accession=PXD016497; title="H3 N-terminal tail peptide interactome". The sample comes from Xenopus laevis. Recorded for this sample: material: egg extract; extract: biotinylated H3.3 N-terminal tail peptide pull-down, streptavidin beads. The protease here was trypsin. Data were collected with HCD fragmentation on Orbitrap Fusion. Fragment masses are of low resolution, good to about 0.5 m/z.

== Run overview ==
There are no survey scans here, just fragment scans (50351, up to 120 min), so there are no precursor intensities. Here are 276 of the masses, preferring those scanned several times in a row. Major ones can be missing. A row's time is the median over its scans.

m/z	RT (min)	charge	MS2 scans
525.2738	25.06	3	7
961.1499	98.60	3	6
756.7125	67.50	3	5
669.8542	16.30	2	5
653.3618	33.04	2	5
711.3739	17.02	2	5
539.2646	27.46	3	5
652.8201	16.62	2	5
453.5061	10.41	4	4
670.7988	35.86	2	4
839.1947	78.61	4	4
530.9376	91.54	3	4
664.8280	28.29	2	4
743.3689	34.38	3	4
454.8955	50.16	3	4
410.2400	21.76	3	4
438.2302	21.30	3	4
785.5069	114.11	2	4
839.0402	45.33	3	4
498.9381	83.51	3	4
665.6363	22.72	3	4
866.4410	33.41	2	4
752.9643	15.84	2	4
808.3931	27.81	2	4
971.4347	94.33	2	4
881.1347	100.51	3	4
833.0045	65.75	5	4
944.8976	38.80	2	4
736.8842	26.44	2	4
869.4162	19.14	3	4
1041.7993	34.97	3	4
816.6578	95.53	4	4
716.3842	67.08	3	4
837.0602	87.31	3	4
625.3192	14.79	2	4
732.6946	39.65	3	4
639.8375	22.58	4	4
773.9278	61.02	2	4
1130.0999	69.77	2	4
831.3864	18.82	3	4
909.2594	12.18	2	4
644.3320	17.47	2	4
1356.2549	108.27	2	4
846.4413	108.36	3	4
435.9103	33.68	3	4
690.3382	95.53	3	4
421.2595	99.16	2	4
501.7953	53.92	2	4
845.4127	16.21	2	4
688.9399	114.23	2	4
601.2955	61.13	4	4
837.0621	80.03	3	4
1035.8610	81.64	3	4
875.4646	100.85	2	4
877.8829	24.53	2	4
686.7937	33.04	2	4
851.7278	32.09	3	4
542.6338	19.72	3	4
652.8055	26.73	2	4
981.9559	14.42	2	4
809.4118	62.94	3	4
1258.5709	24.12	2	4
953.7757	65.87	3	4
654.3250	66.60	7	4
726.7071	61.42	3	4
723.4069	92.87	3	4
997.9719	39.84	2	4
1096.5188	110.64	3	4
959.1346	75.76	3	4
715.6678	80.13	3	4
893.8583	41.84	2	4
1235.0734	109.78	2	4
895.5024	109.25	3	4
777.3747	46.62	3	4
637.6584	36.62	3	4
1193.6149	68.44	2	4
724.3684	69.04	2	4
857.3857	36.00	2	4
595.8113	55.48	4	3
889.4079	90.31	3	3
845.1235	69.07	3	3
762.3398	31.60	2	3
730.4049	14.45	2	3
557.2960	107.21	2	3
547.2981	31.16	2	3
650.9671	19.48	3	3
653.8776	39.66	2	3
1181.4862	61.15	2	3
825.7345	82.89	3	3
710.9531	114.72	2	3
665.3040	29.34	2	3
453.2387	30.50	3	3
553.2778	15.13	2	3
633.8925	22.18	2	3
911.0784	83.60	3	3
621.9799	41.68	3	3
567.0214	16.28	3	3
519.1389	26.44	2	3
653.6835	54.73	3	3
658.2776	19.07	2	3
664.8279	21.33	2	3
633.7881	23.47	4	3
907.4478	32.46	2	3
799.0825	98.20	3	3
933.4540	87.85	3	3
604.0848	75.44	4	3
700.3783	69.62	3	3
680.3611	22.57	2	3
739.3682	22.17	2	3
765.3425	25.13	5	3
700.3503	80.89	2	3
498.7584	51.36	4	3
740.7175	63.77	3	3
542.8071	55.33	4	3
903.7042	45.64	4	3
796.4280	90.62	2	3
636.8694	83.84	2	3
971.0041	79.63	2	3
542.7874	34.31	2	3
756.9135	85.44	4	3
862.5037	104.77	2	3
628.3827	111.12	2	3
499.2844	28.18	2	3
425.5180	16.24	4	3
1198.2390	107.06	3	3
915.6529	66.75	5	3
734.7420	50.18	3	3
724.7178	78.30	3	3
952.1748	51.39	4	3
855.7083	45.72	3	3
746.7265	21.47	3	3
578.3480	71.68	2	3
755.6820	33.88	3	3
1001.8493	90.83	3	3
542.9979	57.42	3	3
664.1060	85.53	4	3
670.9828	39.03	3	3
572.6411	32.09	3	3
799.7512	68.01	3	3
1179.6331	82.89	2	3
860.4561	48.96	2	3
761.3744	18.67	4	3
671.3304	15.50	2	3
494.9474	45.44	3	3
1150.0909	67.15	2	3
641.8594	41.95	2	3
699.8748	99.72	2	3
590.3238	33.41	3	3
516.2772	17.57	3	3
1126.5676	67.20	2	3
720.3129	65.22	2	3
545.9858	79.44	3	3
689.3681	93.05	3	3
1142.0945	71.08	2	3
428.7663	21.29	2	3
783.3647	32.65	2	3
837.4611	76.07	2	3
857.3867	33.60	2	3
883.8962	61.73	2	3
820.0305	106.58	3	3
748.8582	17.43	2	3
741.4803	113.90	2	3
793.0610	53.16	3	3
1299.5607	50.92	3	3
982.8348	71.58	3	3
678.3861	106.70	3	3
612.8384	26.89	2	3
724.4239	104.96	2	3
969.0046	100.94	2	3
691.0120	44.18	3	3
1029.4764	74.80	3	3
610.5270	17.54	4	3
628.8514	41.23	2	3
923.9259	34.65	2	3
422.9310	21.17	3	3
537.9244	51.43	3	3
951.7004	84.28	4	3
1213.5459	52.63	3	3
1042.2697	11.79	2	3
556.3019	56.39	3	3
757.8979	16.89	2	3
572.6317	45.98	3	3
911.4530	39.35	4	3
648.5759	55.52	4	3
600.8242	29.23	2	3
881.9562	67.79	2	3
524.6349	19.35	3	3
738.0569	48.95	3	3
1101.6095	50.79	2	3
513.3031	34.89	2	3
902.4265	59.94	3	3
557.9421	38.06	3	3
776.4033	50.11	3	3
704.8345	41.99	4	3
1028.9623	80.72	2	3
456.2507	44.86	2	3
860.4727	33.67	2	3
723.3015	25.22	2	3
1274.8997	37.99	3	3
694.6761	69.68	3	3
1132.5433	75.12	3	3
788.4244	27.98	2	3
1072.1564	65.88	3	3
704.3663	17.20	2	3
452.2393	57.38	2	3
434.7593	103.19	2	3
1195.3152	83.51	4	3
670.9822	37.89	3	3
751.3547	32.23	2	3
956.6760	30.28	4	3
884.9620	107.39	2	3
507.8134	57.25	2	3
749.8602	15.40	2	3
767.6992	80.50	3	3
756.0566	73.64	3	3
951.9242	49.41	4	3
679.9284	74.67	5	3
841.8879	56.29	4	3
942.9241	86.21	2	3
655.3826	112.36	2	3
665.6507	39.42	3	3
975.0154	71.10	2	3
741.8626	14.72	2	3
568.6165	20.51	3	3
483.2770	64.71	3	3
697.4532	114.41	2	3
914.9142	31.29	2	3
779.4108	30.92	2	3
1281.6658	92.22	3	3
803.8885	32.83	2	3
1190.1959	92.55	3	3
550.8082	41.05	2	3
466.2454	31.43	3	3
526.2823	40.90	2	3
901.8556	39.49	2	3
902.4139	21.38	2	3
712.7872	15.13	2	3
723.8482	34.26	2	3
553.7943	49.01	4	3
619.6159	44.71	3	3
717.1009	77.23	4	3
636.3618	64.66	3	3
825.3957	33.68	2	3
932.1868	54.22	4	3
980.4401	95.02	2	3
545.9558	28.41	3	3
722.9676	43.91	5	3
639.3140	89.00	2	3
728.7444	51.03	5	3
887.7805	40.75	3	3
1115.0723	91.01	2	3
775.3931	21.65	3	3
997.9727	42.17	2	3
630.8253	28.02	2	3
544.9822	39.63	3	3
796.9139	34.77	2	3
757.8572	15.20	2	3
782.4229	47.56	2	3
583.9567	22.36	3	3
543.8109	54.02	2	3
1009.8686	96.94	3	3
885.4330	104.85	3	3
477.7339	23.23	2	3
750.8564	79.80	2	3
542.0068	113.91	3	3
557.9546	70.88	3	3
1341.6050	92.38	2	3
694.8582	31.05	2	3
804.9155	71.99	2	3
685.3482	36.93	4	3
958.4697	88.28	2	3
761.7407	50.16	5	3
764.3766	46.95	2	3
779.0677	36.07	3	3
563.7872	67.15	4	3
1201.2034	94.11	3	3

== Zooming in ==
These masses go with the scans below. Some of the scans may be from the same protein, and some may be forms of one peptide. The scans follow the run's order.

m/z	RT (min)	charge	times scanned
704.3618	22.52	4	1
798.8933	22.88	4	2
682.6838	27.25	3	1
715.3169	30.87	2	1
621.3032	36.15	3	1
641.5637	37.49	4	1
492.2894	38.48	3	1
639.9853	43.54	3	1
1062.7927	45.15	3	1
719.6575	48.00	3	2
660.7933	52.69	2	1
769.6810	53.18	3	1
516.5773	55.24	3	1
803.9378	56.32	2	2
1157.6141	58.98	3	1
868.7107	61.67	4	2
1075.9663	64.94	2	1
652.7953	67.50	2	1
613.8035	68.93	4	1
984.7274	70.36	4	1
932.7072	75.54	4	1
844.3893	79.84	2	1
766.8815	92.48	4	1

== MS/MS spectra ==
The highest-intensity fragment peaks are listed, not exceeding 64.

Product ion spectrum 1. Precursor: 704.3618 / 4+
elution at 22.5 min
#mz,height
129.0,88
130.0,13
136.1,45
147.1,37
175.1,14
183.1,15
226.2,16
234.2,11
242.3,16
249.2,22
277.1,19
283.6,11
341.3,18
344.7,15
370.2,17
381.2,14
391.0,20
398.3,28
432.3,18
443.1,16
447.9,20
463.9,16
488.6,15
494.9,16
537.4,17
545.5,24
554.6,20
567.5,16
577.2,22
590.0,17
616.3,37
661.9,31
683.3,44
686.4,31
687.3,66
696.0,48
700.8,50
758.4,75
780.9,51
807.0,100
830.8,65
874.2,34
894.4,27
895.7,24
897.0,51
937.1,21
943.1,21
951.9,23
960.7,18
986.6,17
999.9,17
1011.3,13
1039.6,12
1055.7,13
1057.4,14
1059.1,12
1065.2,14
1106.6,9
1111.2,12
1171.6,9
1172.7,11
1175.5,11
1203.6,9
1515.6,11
First choice: KGVLPDQGVYNKPTDEEQEAALKER
Certainty: 0.99
Peak identities: {"b15²⁺": 807.0, "y13²⁺": 758.4, "y6": 687.3, "immonium Y": 136.1, "y5": 616.3, "b4": 398.3, "b9": 894.4, "y4": 545.5, "y16-H2O²⁺": 951.9, "b9²⁺": 447.9, "y3": 432.3, "y9²⁺": 537.4, "b18²⁺": 999.9, "b4-NH3": 381.2, "b10": 1057.4, "y1": 175.1, "y13": 1515.6, "b11": 1171.6}

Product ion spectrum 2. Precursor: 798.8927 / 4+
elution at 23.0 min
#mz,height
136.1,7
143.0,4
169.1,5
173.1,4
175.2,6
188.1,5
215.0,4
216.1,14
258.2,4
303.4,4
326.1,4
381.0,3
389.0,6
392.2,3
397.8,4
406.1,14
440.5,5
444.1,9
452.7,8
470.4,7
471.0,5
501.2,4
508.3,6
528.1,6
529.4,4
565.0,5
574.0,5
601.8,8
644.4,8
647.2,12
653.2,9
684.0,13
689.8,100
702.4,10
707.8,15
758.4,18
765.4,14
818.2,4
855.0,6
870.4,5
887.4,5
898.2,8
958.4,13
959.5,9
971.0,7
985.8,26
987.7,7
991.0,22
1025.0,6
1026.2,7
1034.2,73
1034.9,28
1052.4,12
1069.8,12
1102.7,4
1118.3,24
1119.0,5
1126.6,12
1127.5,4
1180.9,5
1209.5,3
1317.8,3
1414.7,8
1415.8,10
First choice: NTASQKEQAPAPPNNTEPHQLNDYLMRK
Certainty: 0.99
Peak identities: {"y17³⁺": 689.8, "y17²⁺": 1034.2, "y16²⁺": 985.8, "y19²⁺": 1118.3, "b2": 216.1, "b9": 958.4, "b11": 1126.6, "y18²⁺": 1069.8, "y8": 1052.4, "b9 13C": 959.5, "b8²⁺": 444.1, "y11": 1414.7, "immonium Y": 136.1, "y7²⁺": 470.4, "y17-H2O²⁺": 1025.0, "a2": 188.1, "b8-NH3": 870.4, "b8": 887.4}

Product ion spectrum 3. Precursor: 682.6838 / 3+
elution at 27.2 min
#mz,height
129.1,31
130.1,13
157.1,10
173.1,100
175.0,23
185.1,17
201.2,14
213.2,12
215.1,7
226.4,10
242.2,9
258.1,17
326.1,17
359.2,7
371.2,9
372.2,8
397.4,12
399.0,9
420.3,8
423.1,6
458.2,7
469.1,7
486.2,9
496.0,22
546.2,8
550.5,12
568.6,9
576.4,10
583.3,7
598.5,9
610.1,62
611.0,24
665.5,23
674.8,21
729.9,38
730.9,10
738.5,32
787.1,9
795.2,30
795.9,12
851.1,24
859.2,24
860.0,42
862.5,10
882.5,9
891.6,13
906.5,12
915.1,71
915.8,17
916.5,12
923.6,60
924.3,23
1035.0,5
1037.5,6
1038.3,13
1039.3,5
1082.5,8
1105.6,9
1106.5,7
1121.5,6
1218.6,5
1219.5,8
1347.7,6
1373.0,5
First choice: SIKEIQELDQDDESLRK
Certainty: 0.95
Peak identities: {"a2": 173.1, "y10²⁺": 610.1, "y15²⁺": 923.6, "y12²⁺": 738.5, "y1-H2O": 129.1, "y13²⁺": 795.2, "y11-H2O²⁺": 665.5, "y8²⁺": 496.0, "y11²⁺": 674.8, "b2": 201.2, "y7": 862.5, "y9": 1105.6, "y4-NH3": 486.2, "b4": 458.2, "y9 13C": 1106.5, "y11": 1347.7, "y10": 1218.6}

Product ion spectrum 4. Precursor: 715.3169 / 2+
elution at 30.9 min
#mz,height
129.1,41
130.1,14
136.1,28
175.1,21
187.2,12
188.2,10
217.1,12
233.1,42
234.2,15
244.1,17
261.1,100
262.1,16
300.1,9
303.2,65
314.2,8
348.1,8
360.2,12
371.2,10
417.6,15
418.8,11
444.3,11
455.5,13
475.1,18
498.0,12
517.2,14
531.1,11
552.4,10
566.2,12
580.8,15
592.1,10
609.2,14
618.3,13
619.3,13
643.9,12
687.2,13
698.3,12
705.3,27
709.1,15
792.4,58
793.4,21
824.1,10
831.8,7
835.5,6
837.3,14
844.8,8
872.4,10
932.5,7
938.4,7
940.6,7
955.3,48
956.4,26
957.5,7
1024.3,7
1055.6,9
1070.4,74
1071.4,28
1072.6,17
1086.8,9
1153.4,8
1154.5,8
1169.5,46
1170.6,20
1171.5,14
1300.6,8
First choice: MEVDYSSTVDQR
Certainty: 0.99
Peak identities: {"b2": 261.1, "y9": 1070.4, "y2": 303.2, "y7": 792.4, "y8": 955.3, "y10": 1169.5, "a2": 233.1, "immonium Y": 136.1, "y9 13C": 1071.4, "y6": 705.3, "y8 13C": 956.4, "y1": 175.1, "y7 13C": 793.4, "y10 13C": 1170.6, "b4": 475.1, "y4": 517.2, "y5": 618.3, "b3": 360.2, "y8-NH3": 938.4}

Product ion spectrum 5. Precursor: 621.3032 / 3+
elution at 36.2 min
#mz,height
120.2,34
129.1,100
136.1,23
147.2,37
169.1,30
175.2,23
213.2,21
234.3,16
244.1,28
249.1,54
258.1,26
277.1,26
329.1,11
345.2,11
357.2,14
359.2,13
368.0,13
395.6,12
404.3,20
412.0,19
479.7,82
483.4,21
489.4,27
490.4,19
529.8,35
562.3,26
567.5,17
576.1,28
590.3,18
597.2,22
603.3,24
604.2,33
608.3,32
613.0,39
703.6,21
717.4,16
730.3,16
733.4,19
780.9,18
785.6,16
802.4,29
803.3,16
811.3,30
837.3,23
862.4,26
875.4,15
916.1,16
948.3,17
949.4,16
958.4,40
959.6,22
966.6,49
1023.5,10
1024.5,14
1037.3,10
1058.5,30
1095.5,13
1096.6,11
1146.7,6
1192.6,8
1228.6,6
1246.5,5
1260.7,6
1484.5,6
First choice: no confident match

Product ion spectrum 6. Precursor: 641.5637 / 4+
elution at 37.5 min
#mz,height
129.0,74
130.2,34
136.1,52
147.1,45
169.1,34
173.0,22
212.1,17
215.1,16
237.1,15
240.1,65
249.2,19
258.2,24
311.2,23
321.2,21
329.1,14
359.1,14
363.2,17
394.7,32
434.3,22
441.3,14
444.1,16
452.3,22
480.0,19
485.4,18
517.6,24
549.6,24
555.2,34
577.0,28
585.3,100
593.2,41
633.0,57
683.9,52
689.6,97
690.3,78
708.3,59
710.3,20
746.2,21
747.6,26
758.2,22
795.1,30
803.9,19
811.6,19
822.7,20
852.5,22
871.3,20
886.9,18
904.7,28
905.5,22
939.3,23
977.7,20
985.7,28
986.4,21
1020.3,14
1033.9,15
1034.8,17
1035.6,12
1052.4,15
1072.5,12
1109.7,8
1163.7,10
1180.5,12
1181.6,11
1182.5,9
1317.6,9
Relative to scan 2, the neutral mass is about 629.32 Da lighter. Recurring here: that scan's y8, y16²⁺, y17²⁺ and y17³⁺. Shifted by that mass: scan 2's b8 to 258.2 (b2 here), b9 to 329.1 (b3 here).
First choice: EQAPAPPNNTEPHQLNDYLMRK
Certainty: 0.99
Peak identities: {"y17³⁺": 689.6, "y1-H2O": 129.0, "b2-H2O": 240.1, "y11²⁺": 708.3, "immonium Y": 136.1, "y1": 147.1, "y16²⁺": 985.7, "b14-H2O²⁺": 747.6, "b2": 258.2, "y7": 939.3, "y3": 434.3, "y5": 710.3, "y13²⁺": 822.7, "b15-H2O²⁺": 803.9, "y17²⁺": 1033.9, "y8": 1052.4, "b10": 1020.3, "b3": 329.1, "y9": 1180.5, "y9 13C": 1181.6, "y10": 1317.6}

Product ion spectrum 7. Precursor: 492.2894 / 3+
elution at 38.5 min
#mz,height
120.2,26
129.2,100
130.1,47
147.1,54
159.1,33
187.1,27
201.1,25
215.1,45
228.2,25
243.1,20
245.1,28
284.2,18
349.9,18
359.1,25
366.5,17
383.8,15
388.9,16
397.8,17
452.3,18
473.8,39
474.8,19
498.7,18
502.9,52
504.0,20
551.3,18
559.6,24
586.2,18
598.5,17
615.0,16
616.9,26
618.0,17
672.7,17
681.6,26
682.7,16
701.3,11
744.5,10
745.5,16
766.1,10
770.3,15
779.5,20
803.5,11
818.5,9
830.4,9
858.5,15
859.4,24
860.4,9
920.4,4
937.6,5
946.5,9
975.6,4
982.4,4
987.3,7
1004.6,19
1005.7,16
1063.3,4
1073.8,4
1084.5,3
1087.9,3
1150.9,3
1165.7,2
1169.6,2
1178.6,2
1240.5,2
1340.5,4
First choice: LEDIPKYKDLLK
Certainty: 0.99
Peak identities: {"y1-H2O": 129.2, "y1": 147.1, "y8²⁺": 502.9, "a2": 215.1, "y3²⁺": 187.1, "y10²⁺": 616.9, "y11²⁺": 681.6, "b7": 859.4, "y9²⁺": 559.6, "b2": 243.1, "y6": 779.5, "y8": 1004.6, "y5-H2O": 598.5, "b7 13C": 860.4, "b9-H2O": 1084.5}

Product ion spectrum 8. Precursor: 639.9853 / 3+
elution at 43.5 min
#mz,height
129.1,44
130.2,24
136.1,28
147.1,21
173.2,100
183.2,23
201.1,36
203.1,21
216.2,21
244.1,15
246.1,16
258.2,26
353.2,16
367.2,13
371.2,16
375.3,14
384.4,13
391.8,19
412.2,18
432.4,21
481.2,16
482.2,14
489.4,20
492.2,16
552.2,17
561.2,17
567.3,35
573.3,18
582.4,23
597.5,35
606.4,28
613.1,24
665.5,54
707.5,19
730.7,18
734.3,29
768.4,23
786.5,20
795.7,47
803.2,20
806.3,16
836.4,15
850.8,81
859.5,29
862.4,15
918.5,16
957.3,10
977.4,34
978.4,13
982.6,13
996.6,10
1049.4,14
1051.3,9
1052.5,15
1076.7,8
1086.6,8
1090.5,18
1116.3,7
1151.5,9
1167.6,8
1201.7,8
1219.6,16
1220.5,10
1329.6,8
Against scan 3, the neutral mass is about 128.10 Da lighter. The peaks in common include that scan's b2. Shifted by that mass, divided by the ion's charge: scan 3's y7 to 734.3 (y6 here), y9 to 977.4 (y8 here), y10 to 1090.5 (y9 here), y11 to 1219.6 (y10 here), y15²⁺ to 859.5 (y14²⁺ here).
First choice: SIKEIQELDQDDESLR
Certainty: 0.99
Peak identities: {"a2": 173.2, "y11-H2O²⁺": 665.5, "y13²⁺": 795.7, "b2": 201.1, "y8": 977.4, "y6": 734.3, "y14²⁺": 859.5, "b2-H2O": 183.2, "y13-H2O²⁺": 786.5, "y8²⁺": 489.4, "y9": 1090.5, "y10": 1219.6, "y7": 862.4, "y3": 375.3, "y8 13C": 978.4, "y10 13C": 1220.5, "b10-NH3": 1167.6, "y10-H2O": 1201.7}

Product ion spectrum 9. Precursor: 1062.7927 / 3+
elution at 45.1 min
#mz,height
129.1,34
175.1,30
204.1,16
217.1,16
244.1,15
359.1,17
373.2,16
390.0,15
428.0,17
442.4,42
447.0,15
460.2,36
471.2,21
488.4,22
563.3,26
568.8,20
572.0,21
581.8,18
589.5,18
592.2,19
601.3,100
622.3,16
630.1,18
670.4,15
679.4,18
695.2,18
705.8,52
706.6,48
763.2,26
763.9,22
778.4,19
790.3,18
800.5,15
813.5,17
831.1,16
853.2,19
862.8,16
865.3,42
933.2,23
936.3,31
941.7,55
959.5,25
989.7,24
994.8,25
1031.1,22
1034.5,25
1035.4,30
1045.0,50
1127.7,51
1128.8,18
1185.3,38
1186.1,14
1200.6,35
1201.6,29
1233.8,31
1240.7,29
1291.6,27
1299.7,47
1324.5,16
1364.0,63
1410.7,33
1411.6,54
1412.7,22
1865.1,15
First choice: TDSGVETQNSDGNPEEDPLGPN[Deamidated]TYYDRSK
Certainty: 0.65
Other candidates: TDSGVETQN[Deamidated]SDGNPEEDPLGPNTYYDRSK (prob. 0.05)
Peak identities under the best match: {"y10²⁺": 601.3, "y24²⁺": 1364.0, "y16²⁺": 941.7, "y12": 1411.6, "b22²⁺ or y20²⁺": 1127.7, "y23²⁺": 1299.7, "y21²⁺": 1185.3, "b5": 460.2, "y1-H2O": 129.1, "y4-NH3": 488.4, "y13²⁺": 763.9, "y12 13C": 1412.7, "a8 or y21³⁺": 790.3, "y6-H2O": 813.5, "y3-NH3": 373.2, "b16²⁺": 831.1, "b2": 217.1, "y3": 390.0}

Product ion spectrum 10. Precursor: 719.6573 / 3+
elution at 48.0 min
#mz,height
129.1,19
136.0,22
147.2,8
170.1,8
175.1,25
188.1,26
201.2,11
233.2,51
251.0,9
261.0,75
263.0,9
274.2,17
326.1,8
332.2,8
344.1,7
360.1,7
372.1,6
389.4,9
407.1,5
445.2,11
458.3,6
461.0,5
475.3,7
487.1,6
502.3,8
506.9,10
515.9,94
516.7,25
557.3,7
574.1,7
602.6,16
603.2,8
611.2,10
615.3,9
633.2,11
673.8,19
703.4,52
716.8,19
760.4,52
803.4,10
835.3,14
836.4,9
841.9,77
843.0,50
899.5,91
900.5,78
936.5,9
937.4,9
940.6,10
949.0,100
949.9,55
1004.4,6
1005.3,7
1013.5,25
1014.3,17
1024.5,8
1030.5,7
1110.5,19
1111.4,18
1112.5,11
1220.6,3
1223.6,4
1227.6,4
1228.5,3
Relative to scan 4, this peptide measures about 727.33 Da heavier. Shared peaks include scan 4's b2, b3, b4 and y1. Moved by the same mass: scan 4's y2 to 1030.5 (y8 here).
First choice: MEVDYSSTVDQRLPECER
Certainty: 0.99
Peak identities: {"y16²⁺": 949.0, "y8²⁺": 515.9, "y15²⁺": 899.5, "y14²⁺": 841.9, "b2": 261.0, "y13²⁺": 760.4, "a2": 233.2, "y17²⁺ or y8-NH3": 1013.5, "y1": 175.1, "immonium Y": 136.0, "y12²⁺": 716.8, "y11²⁺": 673.8, "y5": 633.2, "b9²⁺": 506.9, "y5-H2O": 615.3, "a3": 332.2, "b4": 475.3, "y8": 1030.5, "b3": 360.1, "y17-H2O²⁺": 1004.4, "y3": 407.1}

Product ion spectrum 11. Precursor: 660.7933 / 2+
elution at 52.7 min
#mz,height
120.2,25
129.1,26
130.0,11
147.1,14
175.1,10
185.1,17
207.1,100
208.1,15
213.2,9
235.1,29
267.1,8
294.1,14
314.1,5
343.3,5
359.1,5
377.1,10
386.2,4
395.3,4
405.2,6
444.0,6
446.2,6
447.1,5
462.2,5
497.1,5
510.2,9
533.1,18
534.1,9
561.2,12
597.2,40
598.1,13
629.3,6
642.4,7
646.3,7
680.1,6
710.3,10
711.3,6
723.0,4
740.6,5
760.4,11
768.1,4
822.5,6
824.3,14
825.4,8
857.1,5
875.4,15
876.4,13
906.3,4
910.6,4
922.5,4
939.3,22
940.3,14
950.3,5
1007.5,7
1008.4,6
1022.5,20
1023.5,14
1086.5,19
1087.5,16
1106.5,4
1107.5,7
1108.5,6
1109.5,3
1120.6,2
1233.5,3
First choice: SFFDNISSEM[Oxidation]K
Certainty: 0.99
Peak identities: {"a2": 207.1, "y5": 597.2, "b2": 235.1, "y1-H2O": 129.1, "immonium F": 120.2, "y8": 939.3, "y9": 1086.5, "y9 13C": 1087.5, "y1": 147.1, "y8 13C": 940.3, "y7": 824.3, "y2": 294.1, "y5 13C": 598.1, "y6": 710.3, "y4": 510.2, "y7 13C": 825.4, "y3-H2O": 405.2, "b4": 497.1, "y10": 1233.5}

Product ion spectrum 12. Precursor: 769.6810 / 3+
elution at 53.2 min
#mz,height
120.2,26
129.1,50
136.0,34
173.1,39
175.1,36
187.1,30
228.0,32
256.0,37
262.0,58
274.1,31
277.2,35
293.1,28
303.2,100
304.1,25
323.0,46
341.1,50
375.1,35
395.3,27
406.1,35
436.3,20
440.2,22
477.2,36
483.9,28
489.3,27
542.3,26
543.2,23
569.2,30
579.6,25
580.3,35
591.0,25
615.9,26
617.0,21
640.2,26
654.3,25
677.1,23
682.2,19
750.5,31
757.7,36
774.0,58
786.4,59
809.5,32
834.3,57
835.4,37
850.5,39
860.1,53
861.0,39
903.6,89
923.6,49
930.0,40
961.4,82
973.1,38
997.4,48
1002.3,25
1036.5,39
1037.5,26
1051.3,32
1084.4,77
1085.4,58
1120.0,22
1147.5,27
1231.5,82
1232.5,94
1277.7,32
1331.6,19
First choice: EGSLDSTATDVFSYSEEGEKR
Certainty: 0.99
Peak identities: {"y2": 303.2, "y16²⁺": 903.6, "y10": 1231.5, "y17²⁺": 961.4, "y9": 1084.4, "y9 13C": 1085.4, "y13²⁺": 774.0, "y7": 834.3, "y15²⁺": 860.1, "y8": 997.4, "y7 13C": 835.4, "b3-H2O": 256.0, "y1": 175.1, "immonium Y": 136.0, "y14²⁺": 809.5, "b3": 274.1, "b2": 187.1, "y4 or b10²⁺": 489.3, "immonium F": 120.2}

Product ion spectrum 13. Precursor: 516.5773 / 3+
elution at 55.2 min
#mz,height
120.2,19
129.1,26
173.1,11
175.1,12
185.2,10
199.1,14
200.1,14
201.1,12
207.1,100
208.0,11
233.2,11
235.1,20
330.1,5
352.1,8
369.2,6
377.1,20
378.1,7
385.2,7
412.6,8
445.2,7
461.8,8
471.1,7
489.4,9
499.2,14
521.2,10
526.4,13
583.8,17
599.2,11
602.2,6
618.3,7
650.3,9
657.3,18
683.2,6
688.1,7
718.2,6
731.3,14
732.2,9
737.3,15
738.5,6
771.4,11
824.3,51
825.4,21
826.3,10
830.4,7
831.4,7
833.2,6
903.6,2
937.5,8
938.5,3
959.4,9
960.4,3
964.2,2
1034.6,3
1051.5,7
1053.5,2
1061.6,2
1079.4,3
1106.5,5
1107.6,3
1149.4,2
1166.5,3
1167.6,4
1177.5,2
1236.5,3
Against scan 11, this peptide measures about 227.14 Da heavier. The peaks in common include that scan's b2. Shifted by that mass: that scan's y2 to 521.2 (y4 here), y4 to 737.3 (y6 here), y5 to 824.3 (y7 here), y6 to 937.5 (y8 here), y7 to 1051.5 (y9 here).
First choice: SFFDNISSEMKSR
Certainty: 0.99
Peak identities: {"a2": 207.1, "y7": 824.3, "y7 13C": 825.4, "b2": 235.1, "immonium F": 120.2, "y11²⁺": 657.3, "y10²⁺": 583.8, "y6": 737.3, "y12²⁺": 731.3, "y9²⁺": 526.4, "y1": 175.1, "y4": 521.2, "y5": 650.3, "y7²⁺": 412.6, "y8": 937.5, "y9": 1051.5, "y6 13C": 738.5, "y6²⁺": 369.2, "y9-NH3": 1034.6, "y10": 1166.5, "y8 13C": 938.5}

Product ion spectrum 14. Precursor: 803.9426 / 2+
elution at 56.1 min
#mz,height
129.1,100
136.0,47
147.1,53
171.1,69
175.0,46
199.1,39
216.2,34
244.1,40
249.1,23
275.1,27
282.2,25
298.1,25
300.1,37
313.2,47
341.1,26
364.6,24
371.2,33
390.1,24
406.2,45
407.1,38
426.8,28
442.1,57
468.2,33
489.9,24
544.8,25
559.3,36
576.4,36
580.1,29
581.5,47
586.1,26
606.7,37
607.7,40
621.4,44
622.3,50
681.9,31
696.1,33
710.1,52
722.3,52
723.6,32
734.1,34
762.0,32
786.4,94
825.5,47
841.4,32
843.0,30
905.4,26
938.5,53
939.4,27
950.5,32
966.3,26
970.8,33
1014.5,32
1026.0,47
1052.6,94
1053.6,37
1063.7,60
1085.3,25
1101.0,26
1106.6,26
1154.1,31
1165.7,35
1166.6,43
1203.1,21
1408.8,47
First choice: VVNEINIEDLHLAK
Certainty: 0.99
Peak identities: {"y1-H2O": 129.1, "y9": 1052.6, "a2": 171.1, "b4": 442.1, "y8": 938.5, "y1": 147.1, "y12": 1408.8, "b3": 313.2, "y7": 825.5, "y5": 581.5, "b2": 199.1, "y9 13C": 1053.6, "y10": 1165.7, "y4": 468.2, "y8 13C": 939.4}

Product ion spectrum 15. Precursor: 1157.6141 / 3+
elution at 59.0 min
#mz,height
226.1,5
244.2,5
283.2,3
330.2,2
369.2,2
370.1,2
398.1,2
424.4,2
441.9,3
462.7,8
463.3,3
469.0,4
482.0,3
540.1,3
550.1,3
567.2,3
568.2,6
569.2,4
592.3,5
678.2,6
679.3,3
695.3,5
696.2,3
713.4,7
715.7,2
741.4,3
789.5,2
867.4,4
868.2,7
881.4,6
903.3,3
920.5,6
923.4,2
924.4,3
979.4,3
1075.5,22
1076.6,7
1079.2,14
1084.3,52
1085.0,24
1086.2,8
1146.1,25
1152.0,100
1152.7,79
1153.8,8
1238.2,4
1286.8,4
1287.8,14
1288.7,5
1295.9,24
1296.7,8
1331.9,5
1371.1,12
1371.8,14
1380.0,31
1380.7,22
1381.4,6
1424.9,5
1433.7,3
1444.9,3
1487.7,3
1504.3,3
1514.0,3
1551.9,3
First choice: QSGPQSQPAPLNVPPPAAPVLGTINDENRRPPR
Certainty: 0.90
Peak identities: {"p-H2O³⁺": 1152.0, "y20²⁺": 1084.3, "y26²⁺": 1380.0, "y24²⁺": 1295.9, "y20-H2O²⁺ or y20-NH3²⁺": 1075.5, "b13-NH3": 1287.8, "y26-H2O²⁺": 1371.1, "y7²⁺": 462.7, "b7": 713.4, "b9": 881.4, "b7-H2O": 695.3, "b13-NH3 13C": 1288.7, "y12": 1424.9, "b6-H2O": 567.2, "y16²⁺": 903.3, "y7": 924.4, "b7-H2O 13C": 696.2, "b4": 370.1, "y3": 369.2, "b16-H2O²⁺": 789.5}

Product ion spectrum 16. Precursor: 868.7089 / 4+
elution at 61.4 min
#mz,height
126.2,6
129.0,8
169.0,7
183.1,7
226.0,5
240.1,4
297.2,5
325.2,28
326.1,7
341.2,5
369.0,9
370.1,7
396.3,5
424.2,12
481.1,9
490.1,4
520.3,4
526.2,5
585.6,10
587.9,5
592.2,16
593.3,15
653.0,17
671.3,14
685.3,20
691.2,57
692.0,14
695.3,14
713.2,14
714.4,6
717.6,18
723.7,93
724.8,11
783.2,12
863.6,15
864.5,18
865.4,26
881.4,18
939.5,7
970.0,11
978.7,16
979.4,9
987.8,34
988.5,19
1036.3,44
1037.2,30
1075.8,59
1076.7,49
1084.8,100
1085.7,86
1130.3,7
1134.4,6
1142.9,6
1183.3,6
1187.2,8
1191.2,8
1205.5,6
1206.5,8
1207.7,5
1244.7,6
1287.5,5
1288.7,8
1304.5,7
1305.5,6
First choice: QSGPQSQPAPLNVPPPAAPVLGTIN[Deamidated]DENRRPPR
Certainty: 0.20
Other candidates: QSGPQSQPAPLNVPPPAAPVLGTINDEN[Deamidated]RRPPR (prob. 0.10)
Peak identities under the best match: {"y20²⁺": 1084.8, "y20³⁺": 723.7, "y20-H2O²⁺": 1075.8, "y19³⁺": 691.2, "y19²⁺": 1036.3, "y18²⁺": 987.8, "b9": 881.4, "b10 or y18-H2O²⁺": 978.7, "b7-H2O": 695.3, "b7": 713.2, "b5-NH3": 481.1, "y3": 369.0, "y22²⁺": 1191.2, "b13": 1304.5, "b12": 1205.5, "b7 13C": 714.4, "b13 13C": 1305.5, "y21²⁺": 1134.4, "y5²⁺": 341.2, "y8²⁺": 520.3}

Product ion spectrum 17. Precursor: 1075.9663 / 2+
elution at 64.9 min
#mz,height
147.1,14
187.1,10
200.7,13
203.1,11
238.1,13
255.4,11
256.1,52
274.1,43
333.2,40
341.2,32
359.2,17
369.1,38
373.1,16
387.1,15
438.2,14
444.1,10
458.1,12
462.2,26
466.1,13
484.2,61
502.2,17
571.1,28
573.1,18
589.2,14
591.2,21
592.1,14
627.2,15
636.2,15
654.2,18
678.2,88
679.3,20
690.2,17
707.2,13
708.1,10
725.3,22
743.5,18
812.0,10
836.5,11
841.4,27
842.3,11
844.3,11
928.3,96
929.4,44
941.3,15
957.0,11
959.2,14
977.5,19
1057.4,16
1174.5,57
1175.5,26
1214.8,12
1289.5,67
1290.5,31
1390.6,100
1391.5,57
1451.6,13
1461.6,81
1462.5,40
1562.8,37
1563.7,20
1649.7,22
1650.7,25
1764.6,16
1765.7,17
Against scan 12, the neutral mass is about 156.10 Da lighter. The peaks in common include that scan's b2 and b3. Moved by the same mass: scan 12's y2 to 147.1 (y1 here), y7 to 678.2 (y6 here), y8 to 841.4 (y7 here), y9 to 928.3 (y8 here).
First choice: EGSLDSTATDVFSYSEEGEK
Certainty: 0.99
Peak identities: {"y12": 1390.6, "y8": 928.3, "y6": 678.2, "y13": 1461.6, "y11": 1289.5, "b5-H2O": 484.2, "y12 13C": 1391.5, "y10": 1174.5, "b3-H2O": 256.1, "y8 13C": 929.4, "b3": 274.1, "y13 13C": 1462.5, "y3": 333.2, "b4-H2O": 369.1, "y14": 1562.8, "y11 13C": 1290.5, "b6-H2O": 571.1, "y7": 841.4, "y4": 462.2, "y10 13C": 1175.5, "y15 13C": 1650.7, "y15": 1649.7, "y5": 591.2, "y6 13C": 679.3, "y14 13C": 1563.7, "b10": 977.5, "y5-H2O": 573.1, "y16 13C": 1765.7, "b5": 502.2, "b7": 690.2, "a4": 359.2, "y9-H2O": 1057.4, "y16": 1764.6, "b4": 387.1, "b6": 589.2, "y1": 147.1, "y7 13C": 842.3, "b9-H2O": 844.3, "y4-H2O": 444.1, "b2": 187.1}

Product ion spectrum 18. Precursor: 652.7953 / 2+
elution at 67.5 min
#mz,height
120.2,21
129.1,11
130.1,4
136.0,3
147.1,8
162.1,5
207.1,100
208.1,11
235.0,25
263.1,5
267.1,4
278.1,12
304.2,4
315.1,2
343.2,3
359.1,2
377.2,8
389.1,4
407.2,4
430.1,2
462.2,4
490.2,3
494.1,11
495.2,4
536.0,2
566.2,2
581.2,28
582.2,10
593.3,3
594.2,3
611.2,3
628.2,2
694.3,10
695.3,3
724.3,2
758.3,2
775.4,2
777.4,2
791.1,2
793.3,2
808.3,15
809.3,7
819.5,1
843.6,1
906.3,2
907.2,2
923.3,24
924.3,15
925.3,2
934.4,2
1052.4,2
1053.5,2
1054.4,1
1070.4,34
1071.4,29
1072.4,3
Compared with scan 11, the neutral mass is about 16.00 Da lighter. Shared peaks include that scan's b2 and y1. Shifted by that mass: that scan's y2 to 278.1, y4 to 494.1, y5 to 581.2, y6 to 694.3, y7 to 808.3.
First choice: SFFDNISSEMK
Certainty: 0.99
Peak identities: {"a2": 207.1, "y9": 1070.4, "y9 13C": 1071.4, "y5": 581.2, "b2": 235.0, "y8": 923.3, "immonium F": 120.2, "y8 13C": 924.3, "y7": 808.3, "y2": 278.1, "y1-H2O": 129.1, "y4": 494.1, "y6": 694.3, "y5 13C": 582.2, "y1": 147.1, "y7 13C": 809.3, "y3-H2O": 389.1, "y4 13C": 495.2, "y3": 407.2, "y8²⁺": 462.2, "b5-NH3": 594.2, "y6 13C": 695.3, "b5": 611.2, "b5-H2O": 593.3, "y9-NH3": 1053.5, "y8-NH3": 906.3, "b7-H2O": 793.3, "b6": 724.3, "y9-H2O": 1052.4, "y9-NH3 13C": 1054.4}

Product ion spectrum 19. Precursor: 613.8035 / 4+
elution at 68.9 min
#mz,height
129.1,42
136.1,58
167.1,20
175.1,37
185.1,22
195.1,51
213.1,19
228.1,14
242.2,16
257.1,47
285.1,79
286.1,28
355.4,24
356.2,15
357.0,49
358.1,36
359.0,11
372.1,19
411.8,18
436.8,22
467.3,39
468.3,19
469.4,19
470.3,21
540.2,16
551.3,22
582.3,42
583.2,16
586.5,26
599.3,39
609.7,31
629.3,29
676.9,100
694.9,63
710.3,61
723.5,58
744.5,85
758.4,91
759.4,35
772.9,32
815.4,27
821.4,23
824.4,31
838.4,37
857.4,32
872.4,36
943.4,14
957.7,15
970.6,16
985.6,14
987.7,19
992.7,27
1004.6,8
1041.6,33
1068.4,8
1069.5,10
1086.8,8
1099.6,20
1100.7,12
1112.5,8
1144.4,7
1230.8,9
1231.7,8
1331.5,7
First choice: HFSPADAERVLEYVQKDYER
Certainty: 0.99
Peak identities: {"b12²⁺": 676.9, "b13²⁺": 758.4, "b2": 285.1, "y5": 710.3, "immonium Y": 136.1, "y18³⁺": 723.5, "a2": 257.1, "y4": 582.3, "y3": 467.3, "y1": 175.1, "y6": 838.4, "b15²⁺": 872.4, "y16²⁺": 992.7, "y6-NH3": 821.4, "b3": 372.1, "y4 13C": 583.2, "b5": 540.2}

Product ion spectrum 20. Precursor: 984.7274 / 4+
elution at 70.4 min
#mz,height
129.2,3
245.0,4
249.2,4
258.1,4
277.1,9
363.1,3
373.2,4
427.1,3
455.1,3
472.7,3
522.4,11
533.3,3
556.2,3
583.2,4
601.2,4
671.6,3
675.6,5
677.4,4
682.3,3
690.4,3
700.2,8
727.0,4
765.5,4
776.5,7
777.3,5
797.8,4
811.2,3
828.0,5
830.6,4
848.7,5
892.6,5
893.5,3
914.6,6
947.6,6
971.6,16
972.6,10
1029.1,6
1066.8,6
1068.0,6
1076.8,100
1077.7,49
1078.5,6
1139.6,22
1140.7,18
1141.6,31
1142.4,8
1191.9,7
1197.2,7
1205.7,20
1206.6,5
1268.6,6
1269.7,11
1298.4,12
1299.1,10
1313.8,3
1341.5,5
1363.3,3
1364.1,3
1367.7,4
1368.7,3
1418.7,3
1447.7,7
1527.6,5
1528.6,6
First choice: FELPHQSTGTN[Deamidated]QGEQEPINMMRPTPAPGLTAMAVQR
Certainty: 0.20
Other candidates: FELPHQSTGTNQ[Deamidated]GEQEPINMMRPTPAPGLTAMAVQR (prob. 0.20); FELPHQSTGTNQGEQEPIN[Deamidated]MMRPTPAPGLTAMAVQR (prob. 0.20); FELPHQ[Deamidated]STGTNQGEQEPINMMRPTPAPGLTAMAVQR (prob. 0.15)
Peak identities under the best match: {"y20²⁺": 1076.8, "y18²⁺": 971.6, "y24²⁺": 1298.4, "y10²⁺": 522.4, "y23²⁺": 1269.7, "b2": 277.1, "y7": 776.5, "y17²⁺": 914.6, "b12": 1341.5, "b14": 1527.6, "a2": 249.2, "b12²⁺": 671.6, "b24²⁺": 1363.3}

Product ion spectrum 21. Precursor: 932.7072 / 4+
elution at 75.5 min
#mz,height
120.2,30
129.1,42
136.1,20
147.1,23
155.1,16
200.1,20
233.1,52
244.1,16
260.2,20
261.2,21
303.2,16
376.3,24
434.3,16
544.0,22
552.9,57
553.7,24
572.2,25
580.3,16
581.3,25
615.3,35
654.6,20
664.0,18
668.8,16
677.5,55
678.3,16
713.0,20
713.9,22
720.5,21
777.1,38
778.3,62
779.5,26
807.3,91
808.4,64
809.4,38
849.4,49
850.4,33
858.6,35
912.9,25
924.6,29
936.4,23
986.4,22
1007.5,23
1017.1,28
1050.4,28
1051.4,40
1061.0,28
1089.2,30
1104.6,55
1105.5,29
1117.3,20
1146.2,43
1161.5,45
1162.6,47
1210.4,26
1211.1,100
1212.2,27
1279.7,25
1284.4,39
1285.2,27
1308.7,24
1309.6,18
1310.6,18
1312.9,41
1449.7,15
First choice: KAPSRLNSEEQLAQYMSDAGNEFGPGTAYGNALIK
Certainty: 0.90
Peak identities: {"b22³⁺": 807.3, "y7": 778.3, "y11²⁺": 552.9, "y11": 1104.6, "b12²⁺": 677.5, "y8": 849.4, "y12": 1161.5, "b21²⁺": 1146.2, "y1-H2O": 129.1, "b24²⁺": 1312.9, "b23²⁺": 1284.4, "b14²⁺": 777.1, "b15²⁺": 858.6, "y6": 615.3, "y8 13C": 850.4, "b20²⁺": 1089.2, "y11 13C": 1105.5, "b22²⁺": 1210.4, "y7 13C": 779.5, "y12²⁺": 581.3, "y13 or y25²⁺": 1308.7, "y1": 147.1, "y10": 1007.5, "y2": 260.2, "b13²⁺": 713.0, "b2": 200.1, "immonium Y": 136.1}

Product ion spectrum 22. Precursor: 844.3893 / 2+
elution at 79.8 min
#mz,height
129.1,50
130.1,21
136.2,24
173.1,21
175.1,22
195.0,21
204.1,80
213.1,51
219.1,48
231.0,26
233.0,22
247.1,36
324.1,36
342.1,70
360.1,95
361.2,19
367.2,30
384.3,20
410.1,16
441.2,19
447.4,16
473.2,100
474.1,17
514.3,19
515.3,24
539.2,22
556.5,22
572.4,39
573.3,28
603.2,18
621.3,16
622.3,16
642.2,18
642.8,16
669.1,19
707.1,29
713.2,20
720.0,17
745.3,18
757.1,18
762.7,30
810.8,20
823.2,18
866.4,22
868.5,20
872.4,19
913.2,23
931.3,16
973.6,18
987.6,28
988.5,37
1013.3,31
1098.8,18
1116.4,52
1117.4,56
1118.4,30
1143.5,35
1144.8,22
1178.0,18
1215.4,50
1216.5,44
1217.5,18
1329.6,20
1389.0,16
First choice: [Acetyl]-STELVEDETQFYGK
Certainty: 0.99
Peak identities: {"b4": 473.2, "b3": 360.1, "y2": 204.1, "b3-H2O": 342.1, "y9": 1116.4, "b2-H2O": 213.1, "y1-H2O": 129.1, "y10": 1215.4, "y10 13C": 1216.5, "b5": 572.4, "y3": 367.2, "y8": 987.6, "b2": 231.0, "immonium Y": 136.2, "y4": 514.3, "b3 13C": 361.2, "y7": 872.4, "y5": 642.2, "b4 13C": 474.1}

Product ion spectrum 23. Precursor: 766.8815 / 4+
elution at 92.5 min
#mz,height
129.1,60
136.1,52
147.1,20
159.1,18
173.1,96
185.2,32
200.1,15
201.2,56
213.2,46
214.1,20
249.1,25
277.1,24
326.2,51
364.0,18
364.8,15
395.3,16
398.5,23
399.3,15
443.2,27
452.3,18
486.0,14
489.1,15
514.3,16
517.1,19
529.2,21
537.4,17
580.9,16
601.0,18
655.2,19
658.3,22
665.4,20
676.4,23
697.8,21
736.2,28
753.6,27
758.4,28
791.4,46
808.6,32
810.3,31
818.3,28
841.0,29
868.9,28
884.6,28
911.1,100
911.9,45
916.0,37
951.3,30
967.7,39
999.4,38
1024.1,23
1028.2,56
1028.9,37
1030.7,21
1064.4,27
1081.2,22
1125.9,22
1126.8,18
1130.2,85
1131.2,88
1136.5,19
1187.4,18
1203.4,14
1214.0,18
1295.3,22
First choice: TVYLSELPDIISDFAADHNSTEEELKK
Certainty: 0.99
Peak identities: {"y16²⁺": 911.1, "a2": 173.1, "y20²⁺": 1130.2, "y1-H2O": 129.1, "b2": 201.2, "immonium Y": 136.1, "y21³⁺": 791.4, "y17²⁺": 967.7, "y14²⁺": 810.3, "y13²⁺": 736.2, "y6-NH3": 758.4, "b16²⁺": 868.9, "y18²⁺": 1024.1, "y11²⁺ or a6": 665.4, "y1": 147.1, "b21-H2O²⁺": 1136.5}

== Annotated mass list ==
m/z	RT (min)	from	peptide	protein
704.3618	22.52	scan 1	KGVLPDQGVYNKPTDEEQEAALKER	Immunoglobulin-binding protein 1 (A0A974C653)
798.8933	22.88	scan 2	NTASQKEQAPAPPNNTEPHQLNDYLMRK	tprg1.L
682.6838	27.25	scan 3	SIKEIQELDQDDESLRK	arhgdia.L
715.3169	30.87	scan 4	MEVDYSSTVDQR	Psmd12
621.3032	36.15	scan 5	not assigned	-
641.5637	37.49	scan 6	EQAPAPPNNTEPHQLNDYLMRK	tprg1.L
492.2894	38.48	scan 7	LEDIPKYKDLLK	Psmd12
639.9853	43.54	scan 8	SIKEIQELDQDDESLR	arhgdia.L
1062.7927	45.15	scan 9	TDSGVETQNSDGNPEEDPLGPN[Deamidated]TYYDRSK (uncertain)	lsm14b-a (or a close relative), if the peptide is right
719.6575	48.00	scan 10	MEVDYSSTVDQRLPECER	Psmd12
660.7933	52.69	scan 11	SFFDNISSEM[Oxidation]K	lsm14b-a (or a close relative)
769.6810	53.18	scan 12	EGSLDSTATDVFSYSEEGEKR	Psmd12
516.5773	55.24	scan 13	SFFDNISSEMKSR	lsm14b-a (or a close relative)
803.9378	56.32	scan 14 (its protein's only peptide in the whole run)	VVNEINIEDLHLAK	cisd2-a (or a close relative) (rests on one peptide)
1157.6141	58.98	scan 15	QSGPQSQPAPLNVPPPAAPVLGTINDENRRPPR	lsm14b-a
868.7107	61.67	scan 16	QSGPQSQPAPLNVPPPAAPVLGTIN[Deamidated]DENRRPPR (only a guess)	lsm14b-a, if the peptide is right
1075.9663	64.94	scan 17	EGSLDSTATDVFSYSEEGEK	Psmd12
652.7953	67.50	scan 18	SFFDNISSEMK	lsm14b-a (or a close relative)
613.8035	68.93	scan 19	HFSPADAERVLEYVQKDYER	Ubiquitin-like domain-containing protein (A0A974H5N2)
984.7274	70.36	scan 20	FELPHQSTGTN[Deamidated]QGEQEPINMMRPTPAPGLTAMAVQR (only a guess)	Immunoglobulin-binding protein 1 (A0A974C653), if the peptide is right
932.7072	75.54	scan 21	KAPSRLNSEEQLAQYMSDAGNEFGPGTAYGNALIK	sh3glb1.S
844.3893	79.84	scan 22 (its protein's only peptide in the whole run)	[Acetyl]-STELVEDETQFYGK	ntmt1-a (or a close relative) (rests on one peptide)
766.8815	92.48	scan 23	TVYLSELPDIISDFAADHNSTEEELKK	tsc1.S

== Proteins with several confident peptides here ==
- Scans 2 and 6: 2 peptides of MGC68514 protein (tprg1.L, Q6P416). These scans cover residues 27-54 of its 264 residues.
- Scans 3 and 8: 2 peptides of Rho GDP-dissociation inhibitor 1 (arhgdia.L, A0A8J1LR20). These scans cover residues 38-54 of its 208 residues.
- Scans 4, 7, 10, 12 and 17: 5 peptides of 26S proteasome non-ATPase regulatory subunit 12 (Psmd12, Q7ZTL2). These scans cover residues 28-45, 308-319 and 342-362 of its 468 residues.
- Scans 11, 13, 15 and 18: 3 peptides of Protein LSM14 homolog B-A (lsm14b-a, Q68FI1). These scans cover residues 226-258 and 356-368 of its 422 residues. 2 of the peptides could also come from a close relative. Scans 9 and 16 may belong here too.